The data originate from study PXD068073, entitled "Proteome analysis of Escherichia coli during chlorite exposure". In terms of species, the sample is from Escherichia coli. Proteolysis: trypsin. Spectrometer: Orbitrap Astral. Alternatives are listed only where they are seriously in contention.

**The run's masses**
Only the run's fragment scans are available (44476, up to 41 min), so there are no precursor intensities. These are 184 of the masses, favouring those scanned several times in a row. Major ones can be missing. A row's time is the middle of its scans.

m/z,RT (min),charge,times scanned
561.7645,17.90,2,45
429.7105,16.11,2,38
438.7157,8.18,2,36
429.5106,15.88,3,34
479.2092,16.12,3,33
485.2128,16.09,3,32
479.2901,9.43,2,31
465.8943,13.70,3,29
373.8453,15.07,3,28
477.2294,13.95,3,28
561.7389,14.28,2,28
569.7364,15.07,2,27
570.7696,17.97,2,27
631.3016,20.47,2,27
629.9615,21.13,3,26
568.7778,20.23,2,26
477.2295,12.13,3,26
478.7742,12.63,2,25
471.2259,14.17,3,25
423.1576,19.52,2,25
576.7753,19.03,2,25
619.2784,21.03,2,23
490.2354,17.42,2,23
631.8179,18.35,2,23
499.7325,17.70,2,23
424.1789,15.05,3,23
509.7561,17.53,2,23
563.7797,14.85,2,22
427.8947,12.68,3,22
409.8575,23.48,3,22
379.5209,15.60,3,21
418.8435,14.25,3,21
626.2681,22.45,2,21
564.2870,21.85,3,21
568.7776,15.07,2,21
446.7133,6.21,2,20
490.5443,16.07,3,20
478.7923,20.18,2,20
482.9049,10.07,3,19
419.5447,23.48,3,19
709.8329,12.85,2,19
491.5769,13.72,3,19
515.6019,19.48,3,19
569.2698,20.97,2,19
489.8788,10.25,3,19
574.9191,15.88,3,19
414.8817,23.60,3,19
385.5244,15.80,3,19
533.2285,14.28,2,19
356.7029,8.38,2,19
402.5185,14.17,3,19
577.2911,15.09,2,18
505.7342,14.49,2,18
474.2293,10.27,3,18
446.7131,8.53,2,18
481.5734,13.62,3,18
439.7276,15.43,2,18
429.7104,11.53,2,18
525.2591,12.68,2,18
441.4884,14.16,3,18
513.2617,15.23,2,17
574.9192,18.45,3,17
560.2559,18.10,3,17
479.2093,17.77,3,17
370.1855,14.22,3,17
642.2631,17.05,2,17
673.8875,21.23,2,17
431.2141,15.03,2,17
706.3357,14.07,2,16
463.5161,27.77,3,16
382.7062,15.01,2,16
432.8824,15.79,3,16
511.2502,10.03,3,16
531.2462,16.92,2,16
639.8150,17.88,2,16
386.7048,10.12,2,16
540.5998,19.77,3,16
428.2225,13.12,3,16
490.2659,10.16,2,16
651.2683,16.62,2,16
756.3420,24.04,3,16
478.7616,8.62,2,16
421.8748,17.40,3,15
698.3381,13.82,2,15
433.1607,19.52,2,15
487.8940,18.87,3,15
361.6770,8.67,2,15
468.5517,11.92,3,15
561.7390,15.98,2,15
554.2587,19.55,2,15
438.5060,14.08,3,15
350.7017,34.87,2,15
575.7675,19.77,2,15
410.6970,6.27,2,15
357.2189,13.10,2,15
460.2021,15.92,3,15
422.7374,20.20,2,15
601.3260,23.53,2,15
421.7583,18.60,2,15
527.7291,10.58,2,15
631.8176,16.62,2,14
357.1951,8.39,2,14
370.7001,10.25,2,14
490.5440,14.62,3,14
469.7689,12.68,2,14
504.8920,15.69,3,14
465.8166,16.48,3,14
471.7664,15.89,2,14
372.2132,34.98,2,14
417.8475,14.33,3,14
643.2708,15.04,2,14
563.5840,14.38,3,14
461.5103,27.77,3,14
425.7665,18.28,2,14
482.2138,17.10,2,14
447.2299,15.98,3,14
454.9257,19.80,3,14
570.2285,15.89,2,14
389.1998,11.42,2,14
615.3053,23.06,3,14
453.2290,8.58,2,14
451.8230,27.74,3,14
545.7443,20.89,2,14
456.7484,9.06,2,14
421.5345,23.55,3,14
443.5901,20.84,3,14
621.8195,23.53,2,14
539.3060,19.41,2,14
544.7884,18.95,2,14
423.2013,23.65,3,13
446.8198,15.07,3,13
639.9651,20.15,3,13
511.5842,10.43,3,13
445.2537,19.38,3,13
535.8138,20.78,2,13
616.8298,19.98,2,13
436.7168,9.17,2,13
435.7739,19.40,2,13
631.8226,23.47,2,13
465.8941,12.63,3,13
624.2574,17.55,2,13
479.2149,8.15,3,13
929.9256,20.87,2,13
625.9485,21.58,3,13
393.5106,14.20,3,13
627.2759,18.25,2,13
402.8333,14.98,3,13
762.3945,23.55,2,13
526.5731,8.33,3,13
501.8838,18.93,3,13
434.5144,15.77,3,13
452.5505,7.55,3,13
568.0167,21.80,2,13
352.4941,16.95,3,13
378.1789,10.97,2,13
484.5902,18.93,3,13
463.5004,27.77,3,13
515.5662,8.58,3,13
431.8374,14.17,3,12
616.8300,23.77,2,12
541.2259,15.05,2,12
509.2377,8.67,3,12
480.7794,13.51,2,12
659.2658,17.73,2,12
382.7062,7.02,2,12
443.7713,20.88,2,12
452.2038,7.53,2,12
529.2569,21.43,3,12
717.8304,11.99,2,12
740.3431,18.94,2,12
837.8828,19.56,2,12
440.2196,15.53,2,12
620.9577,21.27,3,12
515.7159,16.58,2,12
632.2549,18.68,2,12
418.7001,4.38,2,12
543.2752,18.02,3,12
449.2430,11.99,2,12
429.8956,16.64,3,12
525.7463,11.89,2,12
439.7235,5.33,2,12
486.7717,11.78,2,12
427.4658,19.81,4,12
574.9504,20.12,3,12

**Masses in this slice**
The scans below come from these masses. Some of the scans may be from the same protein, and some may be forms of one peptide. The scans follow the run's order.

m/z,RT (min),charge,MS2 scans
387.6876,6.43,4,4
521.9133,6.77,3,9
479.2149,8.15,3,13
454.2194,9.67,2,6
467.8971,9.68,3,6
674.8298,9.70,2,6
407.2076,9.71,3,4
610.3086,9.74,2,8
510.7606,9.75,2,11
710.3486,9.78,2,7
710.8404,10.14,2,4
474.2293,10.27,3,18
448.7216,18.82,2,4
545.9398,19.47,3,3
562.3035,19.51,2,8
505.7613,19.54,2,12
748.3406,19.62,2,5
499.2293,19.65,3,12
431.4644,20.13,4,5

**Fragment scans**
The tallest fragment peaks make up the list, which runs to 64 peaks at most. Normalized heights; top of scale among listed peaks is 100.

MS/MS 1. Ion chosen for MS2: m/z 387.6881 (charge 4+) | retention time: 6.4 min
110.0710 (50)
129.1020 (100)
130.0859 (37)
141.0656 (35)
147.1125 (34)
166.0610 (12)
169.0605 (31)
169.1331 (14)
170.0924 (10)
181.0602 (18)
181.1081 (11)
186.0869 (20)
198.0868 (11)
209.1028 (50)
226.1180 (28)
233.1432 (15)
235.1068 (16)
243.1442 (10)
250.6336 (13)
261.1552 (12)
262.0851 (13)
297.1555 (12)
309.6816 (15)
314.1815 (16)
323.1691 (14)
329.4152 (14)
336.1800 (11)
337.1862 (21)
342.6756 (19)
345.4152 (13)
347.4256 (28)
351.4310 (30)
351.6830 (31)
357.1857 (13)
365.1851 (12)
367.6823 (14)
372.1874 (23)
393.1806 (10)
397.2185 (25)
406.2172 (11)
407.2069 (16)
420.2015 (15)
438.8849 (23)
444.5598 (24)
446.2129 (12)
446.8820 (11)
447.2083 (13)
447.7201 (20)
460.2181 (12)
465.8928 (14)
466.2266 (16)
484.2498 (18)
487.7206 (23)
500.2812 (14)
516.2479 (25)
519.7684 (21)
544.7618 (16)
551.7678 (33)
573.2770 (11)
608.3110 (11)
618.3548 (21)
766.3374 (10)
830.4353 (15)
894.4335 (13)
Sequence: unassigned

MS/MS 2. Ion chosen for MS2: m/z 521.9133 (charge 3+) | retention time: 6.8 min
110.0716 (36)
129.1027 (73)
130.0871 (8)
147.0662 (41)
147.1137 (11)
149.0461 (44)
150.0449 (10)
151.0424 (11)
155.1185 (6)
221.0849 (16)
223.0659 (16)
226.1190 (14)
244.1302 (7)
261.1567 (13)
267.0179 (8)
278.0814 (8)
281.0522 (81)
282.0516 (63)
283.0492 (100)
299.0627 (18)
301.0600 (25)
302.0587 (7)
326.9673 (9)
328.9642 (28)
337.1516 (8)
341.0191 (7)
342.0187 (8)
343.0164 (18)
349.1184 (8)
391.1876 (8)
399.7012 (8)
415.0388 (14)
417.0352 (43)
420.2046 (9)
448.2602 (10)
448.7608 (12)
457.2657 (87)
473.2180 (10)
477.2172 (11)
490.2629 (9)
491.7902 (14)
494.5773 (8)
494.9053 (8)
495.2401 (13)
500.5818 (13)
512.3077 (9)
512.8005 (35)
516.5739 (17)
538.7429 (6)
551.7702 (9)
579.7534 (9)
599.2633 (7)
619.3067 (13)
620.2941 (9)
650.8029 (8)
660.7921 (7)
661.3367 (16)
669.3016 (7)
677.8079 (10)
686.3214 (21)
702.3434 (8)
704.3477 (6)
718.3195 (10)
Sequence: KANM(+31.99)LAHM(+15.99)ETQNK
Est. probability: 40%
Source protein: Periplasmic chaperone Spy (spy, P77754), if the peptide is right
Annotated peaks: 110.0716 (immonium H); 129.1027 (y1-H2O); 130.0871 (y1-NH3); 147.1137 (y1); 244.1302 (y2-NH3); 261.1567 (y2); 391.1876 (b7-NH3++); 399.7012 (b7++); 473.2180 (b8++); 477.2172 (b4); 490.2629 (y4); 500.5818 (prec-CH4SO+++); 579.7534 (b10-NH3++); 619.3067 (y5); 661.3367 (b6); 686.3214 (y12-CH4SO++); 702.3434 (y6-CH4SO); 718.3195 (y12++)

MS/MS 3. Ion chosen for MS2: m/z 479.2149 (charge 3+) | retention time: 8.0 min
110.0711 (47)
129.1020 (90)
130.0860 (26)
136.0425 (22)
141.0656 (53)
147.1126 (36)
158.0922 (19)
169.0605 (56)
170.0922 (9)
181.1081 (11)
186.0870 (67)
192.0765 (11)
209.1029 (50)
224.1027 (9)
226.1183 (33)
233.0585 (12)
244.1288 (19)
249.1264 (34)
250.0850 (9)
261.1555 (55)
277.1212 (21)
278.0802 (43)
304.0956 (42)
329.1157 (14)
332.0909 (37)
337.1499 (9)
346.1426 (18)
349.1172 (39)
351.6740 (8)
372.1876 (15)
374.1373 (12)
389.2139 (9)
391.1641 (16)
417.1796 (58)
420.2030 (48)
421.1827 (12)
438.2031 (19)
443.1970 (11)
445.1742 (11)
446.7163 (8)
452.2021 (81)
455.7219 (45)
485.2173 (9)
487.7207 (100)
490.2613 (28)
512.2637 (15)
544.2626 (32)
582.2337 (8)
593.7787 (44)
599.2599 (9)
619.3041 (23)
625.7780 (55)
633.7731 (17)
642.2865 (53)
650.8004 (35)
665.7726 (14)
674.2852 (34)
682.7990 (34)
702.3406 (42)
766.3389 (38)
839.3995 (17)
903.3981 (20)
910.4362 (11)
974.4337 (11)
Sequence: ANM(+31.99)LAHM(+15.99)ETQNK
Est. probability: 90%
Source protein: Periplasmic chaperone Spy (spy, P77754)
Annotated peaks: 110.0711 (immonium H); 129.1020 (y1-H2O); 130.0860 (y1-NH3); 147.1126 (y1); 158.0922 (a2); 169.0605 (b2-NH3); 181.1081 (AH-CO internal); 186.0870 (b2); 209.1029 (AH internal); 244.1288 (y2-NH3); 249.1264 (M(+31.99)L-CO internal); 250.0850 (NM(+31.99)-CO internal); 261.1555 (y2); 277.1212 (M(+31.99)L internal); 278.0802 (NM(+31.99) internal); 332.0909 (b3-NH3); 349.1172 (b3); 372.1876 (y3-NH3); 389.2139 (y3); 391.1641 (NM(+31.99)L internal); 420.2030 (y7-CH4SO++); 443.1970 (y7-H2O++); 445.1742 (b4-NH3); 452.2021 (y7++); 455.7219 (y8-CH4SO++); 485.2173 (M(+31.99)LAH internal); 487.7207 (y8++); 490.2613 (y4); 512.2637 (y9-CH4SO++); 544.2626 (y9++); 593.7787 (y10-CH4SO++); 619.3041 (y5); 625.7780 (y10++); 650.8004 (y11-CH4SO++); 674.2852 (y11-NH3++); 682.7990 (y11++); 702.3406 (y6-CH4SO); 766.3389 (y6); 839.3995 (y7-CH4SO); 903.3981 (y7); 910.4362 (y8-CH4SO); 974.4337 (y8)

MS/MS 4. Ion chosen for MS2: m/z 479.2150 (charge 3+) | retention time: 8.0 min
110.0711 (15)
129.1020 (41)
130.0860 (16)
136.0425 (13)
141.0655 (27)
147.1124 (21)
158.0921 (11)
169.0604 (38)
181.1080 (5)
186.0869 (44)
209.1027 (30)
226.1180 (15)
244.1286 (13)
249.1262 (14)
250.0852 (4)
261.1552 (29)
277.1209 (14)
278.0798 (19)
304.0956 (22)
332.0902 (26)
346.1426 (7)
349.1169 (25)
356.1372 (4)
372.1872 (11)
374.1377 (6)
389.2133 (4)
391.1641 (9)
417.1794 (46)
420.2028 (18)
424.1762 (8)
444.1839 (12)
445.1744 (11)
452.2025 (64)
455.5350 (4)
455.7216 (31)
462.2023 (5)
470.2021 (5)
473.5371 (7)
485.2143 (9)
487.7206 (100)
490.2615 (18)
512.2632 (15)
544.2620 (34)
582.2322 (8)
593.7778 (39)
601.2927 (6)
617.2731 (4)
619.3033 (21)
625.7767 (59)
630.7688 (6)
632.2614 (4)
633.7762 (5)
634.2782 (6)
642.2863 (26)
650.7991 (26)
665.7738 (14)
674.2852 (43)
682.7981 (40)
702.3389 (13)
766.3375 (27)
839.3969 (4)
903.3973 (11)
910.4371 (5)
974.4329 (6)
The same precursor as scan 3 and at about the same time. Shared peaks include scan 3's y6, y7, y7++, y8, y8++, y9++, y10++ and y11++.
Sequence: ANM(+31.99)LAHM(+15.99)ETQNK
Est. probability: 90%
Source protein: Periplasmic chaperone Spy (spy, P77754)
Annotated peaks: 110.0711 (immonium H); 129.1020 (y1-H2O); 130.0860 (y1-NH3); 147.1124 (y1); 158.0921 (a2); 169.0604 (b2-NH3); 181.1080 (AH-CO internal); 186.0869 (b2); 209.1027 (AH internal); 244.1286 (y2-NH3); 249.1262 (M(+31.99)L-CO internal); 250.0852 (NM(+31.99)-CO internal); 261.1552 (y2); 277.1209 (M(+31.99)L internal); 278.0798 (NM(+31.99) internal); 332.0902 (b3-NH3); 349.1169 (b3); 356.1372 (AHM(+15.99) internal); 372.1872 (y3-NH3); 389.2133 (y3); 391.1641 (NM(+31.99)L internal); 420.2028 (y7-CH4SO++); 445.1744 (b4-NH3); 452.2025 (y7++); 455.5350 (y11+++); 455.7216 (y8-CH4SO++); 462.2023 (b4); 473.5371 (prec-NH3+++); 485.2143 (M(+31.99)LAH internal); 487.7206 (y8++); 490.2615 (y4); 512.2632 (y9-CH4SO++); 544.2620 (y9++); 593.7778 (y10-CH4SO++); 601.2927 (y5-H2O); 619.3033 (y5); 625.7767 (y10++); 650.7991 (y11-CH4SO++); 674.2852 (y11-NH3++); 682.7981 (y11++); 702.3389 (y6-CH4SO); 766.3375 (y6); 839.3969 (y7-CH4SO); 903.3973 (y7); 910.4371 (y8-CH4SO); 974.4329 (y8)

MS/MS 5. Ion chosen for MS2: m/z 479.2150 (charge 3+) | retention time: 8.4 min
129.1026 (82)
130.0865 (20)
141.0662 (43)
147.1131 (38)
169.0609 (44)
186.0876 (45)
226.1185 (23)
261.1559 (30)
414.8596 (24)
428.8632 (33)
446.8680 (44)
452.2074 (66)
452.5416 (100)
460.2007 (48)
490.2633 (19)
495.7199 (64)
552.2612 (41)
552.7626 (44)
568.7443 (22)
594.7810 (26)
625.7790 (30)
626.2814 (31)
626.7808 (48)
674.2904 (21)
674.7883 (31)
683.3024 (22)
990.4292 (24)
Same precursor as scan 4 and at about the same time. A modification may sit on another residue here, which would move the fragments between the two sites. Shared peaks include scan 4's b2, y1, y2, y4 and y10++.
Sequence: ANM(+15.99)LAHM(+31.99)ETQNK
Est. probability: 90%
Source protein: Periplasmic chaperone Spy (spy, P77754)
Annotated peaks: 129.1026 (y1-H2O); 130.0865 (y1-NH3); 147.1131 (y1); 169.0609 (b2-NH3); 186.0876 (b2); 261.1559 (y2); 460.2007 (y7++); 490.2633 (y4); 495.7199 (y8++); 552.2612 (y9++); 552.7626 (y9++ isotope); 625.7790 (y10++); 626.2814 (y10++ isotope); 626.7808 (y10++ 2nd isotope); 674.2904 (y11-NH3++); 674.7883 (y11-NH3++ isotope); 990.4292 (y8)

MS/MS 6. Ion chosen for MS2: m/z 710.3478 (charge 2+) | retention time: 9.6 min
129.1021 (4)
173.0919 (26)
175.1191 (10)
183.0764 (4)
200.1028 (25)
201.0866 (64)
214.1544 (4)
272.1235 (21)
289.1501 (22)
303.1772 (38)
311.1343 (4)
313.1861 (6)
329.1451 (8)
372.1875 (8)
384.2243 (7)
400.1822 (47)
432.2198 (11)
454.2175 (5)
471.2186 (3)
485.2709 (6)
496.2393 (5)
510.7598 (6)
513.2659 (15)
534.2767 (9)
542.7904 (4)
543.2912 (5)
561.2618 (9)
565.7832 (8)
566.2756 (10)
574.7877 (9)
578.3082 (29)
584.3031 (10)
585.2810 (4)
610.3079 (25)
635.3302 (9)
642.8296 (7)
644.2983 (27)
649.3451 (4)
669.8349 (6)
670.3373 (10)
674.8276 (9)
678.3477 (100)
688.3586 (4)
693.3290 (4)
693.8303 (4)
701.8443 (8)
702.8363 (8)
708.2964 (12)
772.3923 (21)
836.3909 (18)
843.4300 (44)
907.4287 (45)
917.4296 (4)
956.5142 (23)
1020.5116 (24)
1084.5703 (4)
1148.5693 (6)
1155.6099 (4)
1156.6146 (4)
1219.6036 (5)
Sequence: AEAQIAKM(+15.99)EEQR
Est. probability: 99%
Source protein: Periplasmic chaperone Spy (spy, P77754)
Annotated peaks: 173.0919 (a2); 175.1191 (y1); 183.0764 (b2-H2O); 200.1028 (AQ internal); 201.0866 (b2); 272.1235 (b3); 303.1772 (y2); 311.1343 (EAQ-H2O internal); 313.1861 (AQI internal); 329.1451 (EAQ internal); 372.1875 (a4); 384.2243 (AQIA internal); 400.1822 (b4); 432.2198 (y3); 454.2175 (y7++); 485.2709 (a5); 496.2393 (b5-NH3); 510.7598 (y8++); 513.2659 (b5); 542.7904 (y9-CH4SO++); 543.2912 (y9-CH4SO++ isotope); 561.2618 (y4); 565.7832 (y9-H2O++); 566.2756 (y9-NH3++); 574.7877 (y9++); 578.3082 (y10-CH4SO++); 584.3031 (b6); 610.3079 (y10++); 642.8296 (y11-CH4SO++); 644.2983 (y5-CH4SO); 674.8276 (y11++); 678.3477 (prec-CH4SO++); 708.2964 (y5); 772.3923 (y6-CH4SO); 836.3909 (y6); 843.4300 (y7-CH4SO); 907.4287 (y7); 956.5142 (y8-CH4SO); 1020.5116 (y8); 1084.5703 (y9-CH4SO); 1148.5693 (y9); 1155.6099 (y10-CH4SO); 1156.6146 (y10-CH4SO isotope); 1219.6036 (y10)

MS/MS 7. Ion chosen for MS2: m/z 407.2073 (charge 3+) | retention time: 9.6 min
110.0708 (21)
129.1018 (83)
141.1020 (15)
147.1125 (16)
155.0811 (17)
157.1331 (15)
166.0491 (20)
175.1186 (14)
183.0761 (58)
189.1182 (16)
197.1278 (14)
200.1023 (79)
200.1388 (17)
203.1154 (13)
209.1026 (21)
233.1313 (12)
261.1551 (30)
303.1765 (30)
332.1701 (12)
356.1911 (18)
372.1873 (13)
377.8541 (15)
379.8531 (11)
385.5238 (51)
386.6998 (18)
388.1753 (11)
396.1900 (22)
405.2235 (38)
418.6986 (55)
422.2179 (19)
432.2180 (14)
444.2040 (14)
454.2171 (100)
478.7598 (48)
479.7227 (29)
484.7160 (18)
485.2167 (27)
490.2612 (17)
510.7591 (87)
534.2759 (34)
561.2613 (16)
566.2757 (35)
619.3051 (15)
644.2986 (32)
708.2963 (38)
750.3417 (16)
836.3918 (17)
Relative to scan 6, the neutral mass is about 200.08 Da lighter. Recurring here: scan 6's y1, y2, y3, y4, y5, y6, y7++ and y8++. Shifted by that mass: that scan's b4 to 200.1023 (b2 here).
Sequence: AQIAKM(+15.99)EEQR
Est. probability: 99%
Source protein: Periplasmic chaperone Spy (spy, P77754)
Annotated peaks: 175.1186 (y1); 183.0761 (b2-NH3); 200.1023 (b2); 200.1388 (AK internal); 303.1765 (y2); 386.6998 (y6-CH4SO++); 418.6986 (y6++); 422.2179 (y7-CH4SO++); 432.2180 (y3); 454.2171 (y7++); 478.7598 (y8-CH4SO++); 510.7591 (y8++); 561.2613 (y4); 566.2757 (y9-NH3++); 644.2986 (y5-CH4SO); 708.2963 (y5); 836.3918 (y6)

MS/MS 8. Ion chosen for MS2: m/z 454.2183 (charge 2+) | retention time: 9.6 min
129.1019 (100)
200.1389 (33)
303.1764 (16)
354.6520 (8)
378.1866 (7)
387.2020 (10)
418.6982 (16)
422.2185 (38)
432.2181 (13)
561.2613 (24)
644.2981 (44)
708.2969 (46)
Compared with scan 7, the neutral mass is about 312.18 Da lighter. The peaks in common include that scan's y2, y3, y4, y5 and y6++.
Sequence: AKM(+15.99)EEQR
Est. probability: 99%
Source protein: Periplasmic chaperone Spy (spy, P77754)
Annotated peaks: 200.1389 (b2); 303.1764 (y2); 354.6520 (y5++); 418.6982 (y6++); 422.2185 (prec-CH4SO++); 432.2181 (y3); 561.2613 (y4); 644.2981 (y5-CH4SO); 708.2969 (y5)

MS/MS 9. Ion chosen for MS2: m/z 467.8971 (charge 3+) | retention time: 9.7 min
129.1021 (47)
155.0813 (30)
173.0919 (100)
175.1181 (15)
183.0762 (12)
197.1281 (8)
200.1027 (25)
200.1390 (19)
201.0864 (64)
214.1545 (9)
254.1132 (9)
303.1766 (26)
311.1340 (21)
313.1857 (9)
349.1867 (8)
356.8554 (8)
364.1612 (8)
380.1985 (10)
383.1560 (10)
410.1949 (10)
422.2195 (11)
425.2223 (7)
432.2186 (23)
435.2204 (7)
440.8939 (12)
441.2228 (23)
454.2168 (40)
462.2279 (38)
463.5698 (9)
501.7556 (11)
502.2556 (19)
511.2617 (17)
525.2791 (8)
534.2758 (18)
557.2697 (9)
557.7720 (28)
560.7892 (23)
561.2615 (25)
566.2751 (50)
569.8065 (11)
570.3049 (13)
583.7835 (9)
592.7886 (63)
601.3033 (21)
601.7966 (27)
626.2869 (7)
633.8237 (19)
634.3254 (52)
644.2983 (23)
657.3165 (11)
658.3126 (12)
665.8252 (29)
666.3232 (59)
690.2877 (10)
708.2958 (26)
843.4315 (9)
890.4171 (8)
Sequence: none found

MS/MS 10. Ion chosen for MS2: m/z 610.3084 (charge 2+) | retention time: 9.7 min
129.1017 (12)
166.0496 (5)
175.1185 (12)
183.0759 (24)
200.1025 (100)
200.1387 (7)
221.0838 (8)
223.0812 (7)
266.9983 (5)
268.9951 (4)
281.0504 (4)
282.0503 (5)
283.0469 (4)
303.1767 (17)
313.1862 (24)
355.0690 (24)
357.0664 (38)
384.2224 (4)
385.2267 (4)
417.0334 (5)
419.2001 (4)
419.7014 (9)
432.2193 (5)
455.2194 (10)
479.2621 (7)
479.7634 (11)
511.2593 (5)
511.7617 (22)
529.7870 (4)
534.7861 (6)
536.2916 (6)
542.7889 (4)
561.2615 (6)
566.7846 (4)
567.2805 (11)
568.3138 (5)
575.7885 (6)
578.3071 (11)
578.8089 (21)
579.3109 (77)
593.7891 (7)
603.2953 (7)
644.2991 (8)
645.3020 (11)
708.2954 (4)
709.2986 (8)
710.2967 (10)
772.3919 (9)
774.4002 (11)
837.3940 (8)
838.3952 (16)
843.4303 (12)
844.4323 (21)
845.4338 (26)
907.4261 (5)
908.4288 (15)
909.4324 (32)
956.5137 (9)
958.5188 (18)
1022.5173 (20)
The same neutral mass as scan 7, at another charge and at about the same time. Shared peaks include that scan's b2, y1, y2, y3, y4 and y5.
Sequence: AQIAKM(+15.99)EEQR
Est. probability: 99%
Source protein: Periplasmic chaperone Spy (spy, P77754)
Annotated peaks: 175.1185 (y1); 183.0759 (b2-NH3); 200.1025 (b2); 303.1767 (y2); 313.1862 (b3); 384.2224 (b4); 432.2193 (y3); 561.2615 (y4); 578.3071 (prec-CH4SO++); 644.2991 (y5-CH4SO); 708.2954 (y5); 772.3919 (y6-CH4SO); 843.4303 (y7-CH4SO); 907.4261 (y7); 956.5137 (y8-CH4SO)

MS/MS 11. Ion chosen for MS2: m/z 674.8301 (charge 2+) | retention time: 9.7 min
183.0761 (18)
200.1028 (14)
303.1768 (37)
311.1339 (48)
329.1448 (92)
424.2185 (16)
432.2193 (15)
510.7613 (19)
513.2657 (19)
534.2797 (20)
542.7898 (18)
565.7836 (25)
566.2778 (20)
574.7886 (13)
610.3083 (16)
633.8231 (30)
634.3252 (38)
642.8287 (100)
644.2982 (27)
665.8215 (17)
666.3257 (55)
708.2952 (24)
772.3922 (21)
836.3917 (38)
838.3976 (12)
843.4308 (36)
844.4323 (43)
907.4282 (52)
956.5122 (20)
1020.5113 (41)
Against scan 6, this peptide measures about 71.04 Da lighter. The peaks in common include scan 6's y3, y5, y6, y7, y8, y8++, y9++ and y10++. Moved by the same mass: that scan's b4 to 329.1448 (b3 here), b6 to 513.2657 (b5 here).
Sequence: EAQIAKM(+15.99)EEQR
Est. probability: 99%
Source protein: Periplasmic chaperone Spy (spy, P77754)
Annotated peaks: 183.0761 (b2-H2O); 200.1028 (AQ internal); 303.1768 (y2); 311.1339 (b3-H2O); 329.1448 (b3); 424.2185 (b4-H2O); 432.2193 (y3); 510.7613 (y8++); 513.2657 (b5); 542.7898 (y9-CH4SO++); 565.7836 (y9-H2O++); 566.2778 (y9-NH3++); 574.7886 (y9++); 610.3083 (y10++); 642.8287 (prec-CH4SO++); 644.2982 (y5-CH4SO); 665.8215 (prec-H2O++); 708.2952 (y5); 772.3922 (y6-CH4SO); 836.3917 (y6); 843.4308 (y7-CH4SO); 907.4282 (y7); 956.5122 (y8-CH4SO); 1020.5113 (y8)

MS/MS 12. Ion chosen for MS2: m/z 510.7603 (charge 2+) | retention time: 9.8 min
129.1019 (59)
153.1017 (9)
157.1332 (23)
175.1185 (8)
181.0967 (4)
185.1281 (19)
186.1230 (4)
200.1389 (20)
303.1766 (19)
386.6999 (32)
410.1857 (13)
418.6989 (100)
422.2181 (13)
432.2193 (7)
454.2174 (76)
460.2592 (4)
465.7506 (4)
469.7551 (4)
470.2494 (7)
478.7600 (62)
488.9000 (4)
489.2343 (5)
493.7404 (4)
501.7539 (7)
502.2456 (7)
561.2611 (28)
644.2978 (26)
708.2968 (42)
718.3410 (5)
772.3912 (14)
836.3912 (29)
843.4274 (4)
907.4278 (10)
Against scan 8, this peptide measures about 113.08 Da heavier. Shared peaks include that scan's y2, y3, y4, y5 and y6++.
Sequence: IAKM(+15.99)EEQR
Est. probability: 99%
Source protein: Periplasmic chaperone Spy (spy, P77754)
Annotated peaks: 157.1332 (a2); 175.1185 (y1); 185.1281 (b2); 200.1389 (AK internal); 303.1766 (y2); 386.6999 (y6-CH4SO++); 410.1857 (y6-NH3++); 418.6989 (y6++); 422.2181 (y7-CH4SO++); 432.2193 (y3); 454.2174 (y7++); 460.2592 (b4); 478.7600 (prec-CH4SO++); 501.7539 (prec-H2O++); 502.2456 (prec-NH3++); 561.2611 (y4); 644.2978 (y5-CH4SO); 708.2968 (y5); 718.3410 (b6); 772.3912 (y6-CH4SO); 836.3912 (y6); 843.4274 (y7-CH4SO); 907.4278 (y7)

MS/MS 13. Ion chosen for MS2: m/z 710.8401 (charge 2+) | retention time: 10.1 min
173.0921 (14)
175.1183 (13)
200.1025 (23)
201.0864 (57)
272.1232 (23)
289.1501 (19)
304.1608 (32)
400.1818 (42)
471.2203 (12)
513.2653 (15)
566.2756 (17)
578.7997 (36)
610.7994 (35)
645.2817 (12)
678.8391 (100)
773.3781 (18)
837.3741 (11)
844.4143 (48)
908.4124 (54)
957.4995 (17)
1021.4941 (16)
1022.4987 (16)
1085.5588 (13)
Against scan 6, this peptide measures about 0.98 Da heavier. Recurring here: scan 6's b2, b3, b4, b5 and y1. Shifted by that mass, divided by the ion's charge: that scan's y2 to 304.1608, y6 to 837.3741, y7 to 908.4124, y8 to 1021.4941, y10++ to 610.7994.
Sequence: AEAQIAKM(+15.99)EEQ(+0.98)R
Est. probability: 98%
Source protein: Periplasmic chaperone Spy (spy, P77754)
Annotated peaks: 173.0921 (a2); 175.1183 (y1); 200.1025 (AQ internal); 201.0864 (b2); 272.1232 (b3); 304.1608 (y2); 400.1818 (b4); 513.2653 (b5); 566.2756 (y9-H2O++); 578.7997 (y10-CH4SO++); 610.7994 (y10++); 645.2817 (y5-CH4SO); 678.8391 (prec-CH4SO++); 773.3781 (y6-CH4SO); 837.3741 (y6); 844.4143 (y7-CH4SO); 908.4124 (y7); 957.4995 (y8-CH4SO); 1021.4941 (y8); 1022.4987 (y8 isotope); 1085.5588 (y9-CH4SO)

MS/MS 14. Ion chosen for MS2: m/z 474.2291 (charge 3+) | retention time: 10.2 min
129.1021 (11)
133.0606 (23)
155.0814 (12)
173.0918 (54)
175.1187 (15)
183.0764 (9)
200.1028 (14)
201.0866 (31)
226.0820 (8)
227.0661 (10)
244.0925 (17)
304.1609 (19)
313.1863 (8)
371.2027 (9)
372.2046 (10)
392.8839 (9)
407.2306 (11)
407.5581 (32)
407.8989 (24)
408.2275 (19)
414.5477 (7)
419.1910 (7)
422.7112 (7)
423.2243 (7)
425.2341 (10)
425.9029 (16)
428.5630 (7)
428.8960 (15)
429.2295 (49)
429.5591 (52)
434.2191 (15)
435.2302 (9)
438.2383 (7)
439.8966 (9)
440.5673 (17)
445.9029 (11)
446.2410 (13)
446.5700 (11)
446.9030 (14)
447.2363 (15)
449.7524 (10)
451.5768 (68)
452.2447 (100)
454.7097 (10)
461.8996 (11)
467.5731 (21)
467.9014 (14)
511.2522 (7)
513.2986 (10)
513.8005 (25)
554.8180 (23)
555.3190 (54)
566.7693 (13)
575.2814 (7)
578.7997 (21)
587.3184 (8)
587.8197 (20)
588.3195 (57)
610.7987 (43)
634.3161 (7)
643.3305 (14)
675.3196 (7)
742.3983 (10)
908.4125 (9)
The same neutral mass as scan 13, in a different charge state and at about the same time. Shared peaks include scan 13's b2, y1, y2, y7 and y10++.
Sequence: AEAQIAKM(+15.99)EEQ(+0.98)R
Est. probability: 99%
Source protein: Periplasmic chaperone Spy (spy, P77754)
Annotated peaks: 173.0918 (a2); 175.1187 (y1); 183.0764 (b2-H2O); 201.0866 (b2); 304.1609 (y2); 419.1910 (y6++); 422.7112 (y7-CH4SO++); 454.7097 (y7++); 511.2522 (y8++); 566.7693 (y9-NH3++); 575.2814 (y9++); 578.7997 (y10-CH4SO++); 610.7987 (y10++); 675.3196 (y11++); 908.4125 (y7)

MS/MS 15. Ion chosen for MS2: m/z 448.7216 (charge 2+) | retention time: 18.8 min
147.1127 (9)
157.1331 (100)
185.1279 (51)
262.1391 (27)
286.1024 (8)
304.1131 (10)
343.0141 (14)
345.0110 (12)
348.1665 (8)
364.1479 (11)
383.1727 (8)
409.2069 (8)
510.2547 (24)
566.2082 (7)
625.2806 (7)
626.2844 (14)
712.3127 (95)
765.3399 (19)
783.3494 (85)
Sequence: IASDTFDK
Est. probability: 99%
Source protein: Periplasmic chaperone Spy (spy, P77754)
Annotated peaks: 147.1127 (y1); 157.1331 (a2); 185.1279 (b2); 262.1391 (y2); 286.1024 (SDT-H2O internal); 304.1131 (SDT internal); 364.1479 (DTF internal); 383.1727 (y7-H2O++); 409.2069 (y3); 510.2547 (y4); 625.2806 (y5); 712.3127 (y6); 765.3399 (y7-H2O); 783.3494 (y7)

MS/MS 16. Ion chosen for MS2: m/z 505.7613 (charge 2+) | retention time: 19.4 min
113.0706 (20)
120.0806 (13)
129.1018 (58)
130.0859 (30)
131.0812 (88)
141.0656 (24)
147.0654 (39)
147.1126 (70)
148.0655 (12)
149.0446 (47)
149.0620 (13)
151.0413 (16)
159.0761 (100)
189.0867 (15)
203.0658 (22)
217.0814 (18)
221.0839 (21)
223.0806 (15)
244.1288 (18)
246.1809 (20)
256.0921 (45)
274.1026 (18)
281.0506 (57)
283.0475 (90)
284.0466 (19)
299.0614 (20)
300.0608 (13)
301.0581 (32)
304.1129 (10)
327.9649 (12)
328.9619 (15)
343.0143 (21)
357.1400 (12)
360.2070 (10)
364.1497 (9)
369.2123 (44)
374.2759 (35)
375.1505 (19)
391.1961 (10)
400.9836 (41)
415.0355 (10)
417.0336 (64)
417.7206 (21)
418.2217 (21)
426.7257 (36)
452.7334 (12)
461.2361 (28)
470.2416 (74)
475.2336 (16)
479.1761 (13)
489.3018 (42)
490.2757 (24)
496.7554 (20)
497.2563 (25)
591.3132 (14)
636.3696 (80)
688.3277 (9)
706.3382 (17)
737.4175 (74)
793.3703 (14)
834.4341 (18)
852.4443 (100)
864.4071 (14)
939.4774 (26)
Sequence: ASDTFDKVK
Est. probability: 99%
Source protein: Periplasmic chaperone Spy (spy, P77754)
Annotated peaks: 120.0806 (immonium F); 129.1018 (y1-H2O); 130.0859 (y1-NH3); 131.0812 (a2); 141.0656 (b2-H2O); 147.1126 (y1); 159.0761 (b2); 189.0867 (DT-CO internal); 203.0658 (SD internal); 217.0814 (DT internal); 244.1288 (DK internal); 246.1809 (y2); 256.0921 (b3-H2O); 274.1026 (b3); 304.1129 (SDT internal); 357.1400 (b4-H2O); 360.2070 (y6-H2O++); 364.1497 (DTF internal); 369.2123 (y6++); 374.2759 (y3); 375.1505 (b4); 391.1961 (FDK internal); 417.7206 (y7-H2O++); 418.2217 (y7-H2O++ isotope); 426.7257 (y7++); 461.2361 (y8-H2O++); 470.2416 (y8++); 479.1761 (DTFD internal); 489.3018 (y4); 496.7554 (prec-H2O++); 497.2563 (prec-H2O++ isotope); 636.3696 (y5); 737.4175 (y6); 834.4341 (y7-H2O); 852.4443 (y7); 864.4071 (b8); 939.4774 (y8)

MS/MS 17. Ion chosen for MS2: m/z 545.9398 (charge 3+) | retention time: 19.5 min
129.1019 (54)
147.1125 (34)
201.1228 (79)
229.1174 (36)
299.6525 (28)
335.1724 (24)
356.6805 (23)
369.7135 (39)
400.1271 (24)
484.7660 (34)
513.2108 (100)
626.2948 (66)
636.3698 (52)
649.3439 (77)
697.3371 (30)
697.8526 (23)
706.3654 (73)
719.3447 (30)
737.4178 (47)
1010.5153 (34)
Relative to scan 16, the neutral mass is about 625.29 Da heavier. Recurring here: scan 16's y1, y5 and y6.
Sequence: M(+15.99)HDIIASDTFDKVK
Est. probability: 99%
Source protein: Periplasmic chaperone Spy (spy, P77754)
Annotated peaks: 129.1019 (y1-H2O); 147.1125 (y1); 201.1228 (DI-CO internal); 229.1174 (DI internal); 400.1271 (b3); 513.2108 (b4); 626.2948 (b5); 636.3698 (y5); 697.3371 (b6); 737.4178 (y6); 1010.5153 (y9)

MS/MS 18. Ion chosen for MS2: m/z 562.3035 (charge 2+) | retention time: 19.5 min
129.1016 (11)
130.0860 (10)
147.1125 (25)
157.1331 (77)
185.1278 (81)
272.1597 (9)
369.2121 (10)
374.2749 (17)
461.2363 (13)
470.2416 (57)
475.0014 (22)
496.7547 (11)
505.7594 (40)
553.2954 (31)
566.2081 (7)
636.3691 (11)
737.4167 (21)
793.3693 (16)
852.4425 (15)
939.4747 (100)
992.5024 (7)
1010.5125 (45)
Against scan 16, this peptide measures about 113.08 Da heavier. Shared peaks include that scan's y1, y3, y5, y6, y6++, y7, y8 and y8++. Shifted by that mass: scan 16's b2 to 272.1597 (b3 here).
Sequence: IASDTFDKVK
Est. probability: 99%
Source protein: Periplasmic chaperone Spy (spy, P77754)
Annotated peaks: 129.1016 (y1-H2O); 130.0860 (y1-NH3); 147.1125 (y1); 157.1331 (a2); 185.1278 (b2); 272.1597 (b3); 369.2121 (y6++); 374.2749 (y3); 461.2363 (y8-H2O++); 470.2416 (y8++); 496.7547 (y9-H2O++); 505.7594 (y9++); 553.2954 (prec-H2O++); 636.3691 (y5); 737.4167 (y6); 852.4425 (y7); 939.4747 (y8); 992.5024 (y9-H2O); 1010.5125 (y9)

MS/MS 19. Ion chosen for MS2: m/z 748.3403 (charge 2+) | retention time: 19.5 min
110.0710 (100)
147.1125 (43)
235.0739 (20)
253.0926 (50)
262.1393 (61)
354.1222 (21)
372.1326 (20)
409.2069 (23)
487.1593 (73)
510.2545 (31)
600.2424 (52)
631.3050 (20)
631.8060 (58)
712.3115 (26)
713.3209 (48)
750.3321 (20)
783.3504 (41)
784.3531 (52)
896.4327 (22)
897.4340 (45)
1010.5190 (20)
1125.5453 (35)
Compared with scan 15, the neutral mass is about 599.24 Da heavier. Recurring here: scan 15's y1, y2, y3, y4, y6 and y7.
Sequence: AM(+31.99)HDIIASDTFDK
Est. probability: 90%
Source protein: Periplasmic chaperone Spy (spy, P77754)
Annotated peaks: 110.0710 (immonium H); 147.1125 (y1); 235.0739 (b2); 253.0926 (HD internal); 262.1393 (y2); 354.1222 (b3-H2O); 372.1326 (b3); 409.2069 (y3); 487.1593 (b4); 510.2545 (y4); 600.2424 (b5); 631.3050 (y11++); 712.3115 (y6); 713.3209 (b6); 783.3504 (y7); 896.4327 (y8)

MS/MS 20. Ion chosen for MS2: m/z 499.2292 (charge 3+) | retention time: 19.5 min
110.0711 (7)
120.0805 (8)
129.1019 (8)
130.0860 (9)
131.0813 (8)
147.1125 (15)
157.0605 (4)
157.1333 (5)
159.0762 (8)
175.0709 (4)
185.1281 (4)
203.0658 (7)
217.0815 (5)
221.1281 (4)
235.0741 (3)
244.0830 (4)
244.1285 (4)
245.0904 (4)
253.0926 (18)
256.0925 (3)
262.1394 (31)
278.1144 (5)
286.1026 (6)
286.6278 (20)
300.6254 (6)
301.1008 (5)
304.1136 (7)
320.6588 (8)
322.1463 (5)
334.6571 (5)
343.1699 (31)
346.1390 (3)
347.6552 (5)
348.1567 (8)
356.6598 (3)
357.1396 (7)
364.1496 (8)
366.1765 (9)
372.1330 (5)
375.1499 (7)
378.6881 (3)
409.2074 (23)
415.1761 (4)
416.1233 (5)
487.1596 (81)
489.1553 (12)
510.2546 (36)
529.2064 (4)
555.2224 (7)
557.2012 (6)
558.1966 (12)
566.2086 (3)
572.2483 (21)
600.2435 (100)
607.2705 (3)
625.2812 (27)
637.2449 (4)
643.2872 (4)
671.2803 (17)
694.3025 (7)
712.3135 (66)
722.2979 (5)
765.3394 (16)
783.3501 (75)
Same neutral mass as scan 19, in a different charge state and at about the same time. Shared peaks include that scan's b4, b5, y1, y2, y3, y4, y6 and y7.
Sequence: AM(+31.99)HDIIASDTFDK
Est. probability: 90%
Source protein: Periplasmic chaperone Spy (spy, P77754)
Annotated peaks: 110.0711 (immonium H); 120.0805 (immonium F); 129.1019 (y1-H2O); 130.0860 (y1-NH3); 131.0813 (AS-CO internal); 147.1125 (y1); 157.1333 (IA-CO internal); 159.0762 (AS internal); 175.0709 (SD-CO internal); 185.1281 (IA internal); 203.0658 (SD internal); 217.0815 (DT internal); 235.0741 (b2); 244.0830 (b4++); 244.1285 (y2-H2O); 253.0926 (HD internal); 262.1394 (y2); 286.1026 (SDT-H2O internal); 300.6254 (b5++); 304.1136 (SDT internal); 346.1390 (DTF-H2O internal); 347.6552 (y6-H2O++); 356.6598 (y6++); 364.1496 (DTF internal); 366.1765 (HDI internal); 372.1330 (b3); 375.1499 (ASDT internal); 409.2074 (y3); 416.1233 (M(+31.99)HD internal); 487.1596 (b4); 510.2546 (y4); 529.2064 (M(+31.99)HDI internal); 572.2483 (a5); 600.2435 (b5); 607.2705 (y5-H2O); 625.2812 (y5); 694.3025 (y6-H2O); 712.3135 (y6); 765.3394 (y7-H2O); 783.3501 (y7)

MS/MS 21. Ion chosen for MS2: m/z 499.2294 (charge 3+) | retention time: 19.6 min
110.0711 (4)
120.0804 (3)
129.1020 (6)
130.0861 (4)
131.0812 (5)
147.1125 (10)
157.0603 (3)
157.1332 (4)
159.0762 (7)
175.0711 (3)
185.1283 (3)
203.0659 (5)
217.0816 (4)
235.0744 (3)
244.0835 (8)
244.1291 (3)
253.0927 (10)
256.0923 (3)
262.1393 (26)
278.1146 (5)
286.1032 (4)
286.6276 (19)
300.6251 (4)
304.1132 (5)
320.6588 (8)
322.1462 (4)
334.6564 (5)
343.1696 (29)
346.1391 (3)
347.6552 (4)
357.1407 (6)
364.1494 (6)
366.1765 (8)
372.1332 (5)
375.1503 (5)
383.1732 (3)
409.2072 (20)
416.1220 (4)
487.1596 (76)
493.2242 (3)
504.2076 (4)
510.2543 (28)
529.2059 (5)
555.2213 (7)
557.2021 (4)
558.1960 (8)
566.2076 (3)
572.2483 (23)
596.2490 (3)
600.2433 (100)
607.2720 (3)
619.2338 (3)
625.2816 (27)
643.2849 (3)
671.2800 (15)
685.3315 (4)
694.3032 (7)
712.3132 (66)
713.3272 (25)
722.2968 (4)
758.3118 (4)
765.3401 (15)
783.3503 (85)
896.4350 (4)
Same neutral mass as scan 19, in a different charge state and at about the same time. Shared peaks include scan 19's b6, y1, y2, y3, y4, y6, y7 and y8.
Sequence: AM(+31.99)HDIIASDTFDK
Est. probability: 90%
Source protein: Periplasmic chaperone Spy (spy, P77754)
Annotated peaks: 110.0711 (immonium H); 120.0804 (immonium F); 129.1020 (y1-H2O); 130.0861 (y1-NH3); 131.0812 (AS-CO internal); 147.1125 (y1); 157.1332 (IA-CO internal); 159.0762 (AS internal); 175.0711 (SD-CO internal); 185.1283 (IA internal); 203.0659 (SD internal); 217.0816 (DT internal); 235.0744 (b2); 244.0835 (b4++); 244.1291 (y2-H2O); 253.0927 (HD internal); 262.1393 (y2); 286.1032 (SDT-H2O internal); 300.6251 (b5++); 304.1132 (SDT internal); 346.1391 (DTF-H2O internal); 347.6552 (y6-H2O++); 364.1494 (DTF internal); 366.1765 (HDI internal); 372.1332 (b3); 375.1503 (ASDT internal); 383.1732 (y7-H2O++); 409.2072 (y3); 416.1220 (M(+31.99)HD internal); 487.1596 (b4); 493.2242 (prec-H2O+++); 510.2543 (y4); 529.2059 (M(+31.99)HDI internal); 572.2483 (a5); 600.2433 (b5); 607.2720 (y5-H2O); 625.2816 (y5); 685.3315 (a6); 694.3032 (y6-H2O); 712.3132 (y6); 713.3272 (b6); 765.3401 (y7-H2O); 783.3503 (y7); 896.4350 (y8)

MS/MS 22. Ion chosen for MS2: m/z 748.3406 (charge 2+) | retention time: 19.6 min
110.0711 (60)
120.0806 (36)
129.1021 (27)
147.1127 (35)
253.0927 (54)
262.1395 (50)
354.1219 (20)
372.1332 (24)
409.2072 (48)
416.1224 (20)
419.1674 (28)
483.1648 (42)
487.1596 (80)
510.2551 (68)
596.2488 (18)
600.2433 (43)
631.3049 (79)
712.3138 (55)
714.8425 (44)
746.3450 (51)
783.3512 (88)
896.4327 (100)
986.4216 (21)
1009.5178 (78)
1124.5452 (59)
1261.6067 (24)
The same neutral mass as scan 21, at another charge and at about the same time. The peaks in common include scan 21's b5, y1, y2, y3, y4, y6, y7 and y8.
Sequence: AM(+31.99)HDIIASDTFDK
Est. probability: 85%
Source protein: Periplasmic chaperone Spy (spy, P77754)
Annotated peaks: 110.0711 (immonium H); 120.0806 (immonium F); 129.1021 (y1-H2O); 147.1127 (y1); 253.0927 (HD internal); 262.1395 (y2); 354.1219 (b3-H2O); 372.1332 (b3); 409.2072 (y3); 416.1224 (M(+31.99)HD internal); 487.1596 (b4); 510.2551 (y4); 600.2433 (b5); 631.3049 (y11++); 712.3138 (y6); 783.3512 (y7); 896.4327 (y8); 986.4216 (b9); 1009.5178 (y9); 1124.5452 (y10); 1261.6067 (y11)

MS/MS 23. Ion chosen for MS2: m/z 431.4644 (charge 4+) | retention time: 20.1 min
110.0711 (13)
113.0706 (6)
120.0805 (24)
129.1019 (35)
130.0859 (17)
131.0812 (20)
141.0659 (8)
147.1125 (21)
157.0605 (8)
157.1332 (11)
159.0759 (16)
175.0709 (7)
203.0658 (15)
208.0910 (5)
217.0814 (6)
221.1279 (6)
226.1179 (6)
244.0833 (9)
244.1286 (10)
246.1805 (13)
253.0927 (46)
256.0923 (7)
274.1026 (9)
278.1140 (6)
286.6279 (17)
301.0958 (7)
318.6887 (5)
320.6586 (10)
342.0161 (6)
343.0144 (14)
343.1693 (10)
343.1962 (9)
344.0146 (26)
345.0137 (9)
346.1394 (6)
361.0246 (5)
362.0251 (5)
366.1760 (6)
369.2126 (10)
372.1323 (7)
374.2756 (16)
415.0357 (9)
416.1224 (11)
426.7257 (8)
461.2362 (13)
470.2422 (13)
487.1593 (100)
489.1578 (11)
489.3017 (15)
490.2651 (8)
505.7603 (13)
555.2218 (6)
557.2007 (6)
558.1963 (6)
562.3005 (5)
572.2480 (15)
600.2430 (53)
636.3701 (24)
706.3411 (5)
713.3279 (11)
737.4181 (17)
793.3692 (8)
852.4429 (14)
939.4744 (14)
Against scan 22, this peptide measures about 227.16 Da heavier. Recurring here: scan 22's b3, b4, b5 and y1. Shifted by that mass: that scan's y2 to 489.3017 (y4 here), y3 to 636.3701 (y5 here), y4 to 737.4181 (y6 here), y6 to 939.4744 (y8 here).
Sequence: AM(+31.99)HDIIASDTFDKVK
Est. probability: 85%
Source protein: Periplasmic chaperone Spy (spy, P77754)
Annotated peaks: 110.0711 (immonium H); 120.0805 (immonium F); 129.1019 (y1-H2O); 130.0859 (y1-NH3); 131.0812 (AS-CO internal); 141.0659 (AS-H2O internal); 147.1125 (y1); 159.0759 (AS internal); 175.0709 (SD-CO internal); 203.0658 (SD internal); 217.0814 (DT internal); 244.0833 (b4++); 244.1286 (DK internal); 246.1805 (y2); 253.0927 (HD internal); 256.0923 (ASD-H2O internal); 274.1026 (ASD internal); 301.0958 (M(+31.99)H internal); 318.6887 (y5++); 343.1962 (DKV internal); 366.1760 (HDI internal); 369.2126 (y6++); 372.1323 (b3); 374.2756 (y3); 416.1224 (M(+31.99)HD internal); 426.7257 (y7++); 461.2362 (y8-H2O++); 470.2422 (y8++); 487.1593 (b4); 489.3017 (y4); 490.2651 (FDKV internal); 505.7603 (y9++); 562.3005 (y10++); 572.2480 (a5); 600.2430 (b5); 636.3701 (y5); 713.3279 (b6); 737.4181 (y6); 852.4429 (y7); 939.4744 (y8)

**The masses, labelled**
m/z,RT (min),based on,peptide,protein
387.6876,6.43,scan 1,no label,-
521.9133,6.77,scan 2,KANM(+31.99)LAHM(+15.99)ETQNK (only a guess),"spy, if the peptide is right"
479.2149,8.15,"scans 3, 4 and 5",ANM(+31.99)LAHM(+15.99)ETQNK,spy
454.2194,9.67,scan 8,AKM(+15.99)EEQR,spy
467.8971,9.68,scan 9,no label,-
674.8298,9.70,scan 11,EAQIAKM(+15.99)EEQR,spy
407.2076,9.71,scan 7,AQIAKM(+15.99)EEQR,spy
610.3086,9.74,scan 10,AQIAKM(+15.99)EEQR,spy
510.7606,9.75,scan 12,IAKM(+15.99)EEQR,spy
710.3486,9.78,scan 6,AEAQIAKM(+15.99)EEQR,spy
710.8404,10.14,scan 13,AEAQIAKM(+15.99)EEQ(+0.98)R,spy
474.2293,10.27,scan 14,AEAQIAKM(+15.99)EEQ(+0.98)R,spy
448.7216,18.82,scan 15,IASDTFDK,spy
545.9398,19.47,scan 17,M(+15.99)HDIIASDTFDKVK,spy
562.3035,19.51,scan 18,IASDTFDKVK,spy
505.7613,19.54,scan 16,ASDTFDKVK,spy
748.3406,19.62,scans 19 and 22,AM(+31.99)HDIIASDTFDK,spy
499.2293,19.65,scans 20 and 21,AM(+31.99)HDIIASDTFDK,spy
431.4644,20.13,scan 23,AM(+31.99)HDIIASDTFDKVK,spy

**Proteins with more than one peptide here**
- Scans 3, 4, 5, 6, 7, 8, 10, 11, 12, 13, 14, 15, 16, 17, 18, 19, 20, 21, 22 and 23: 12 peptides of Periplasmic chaperone Spy (spy, P77754). These scans cover residues 86-112 and 114-125 of its 161 residues. Scan 2 may belong here too.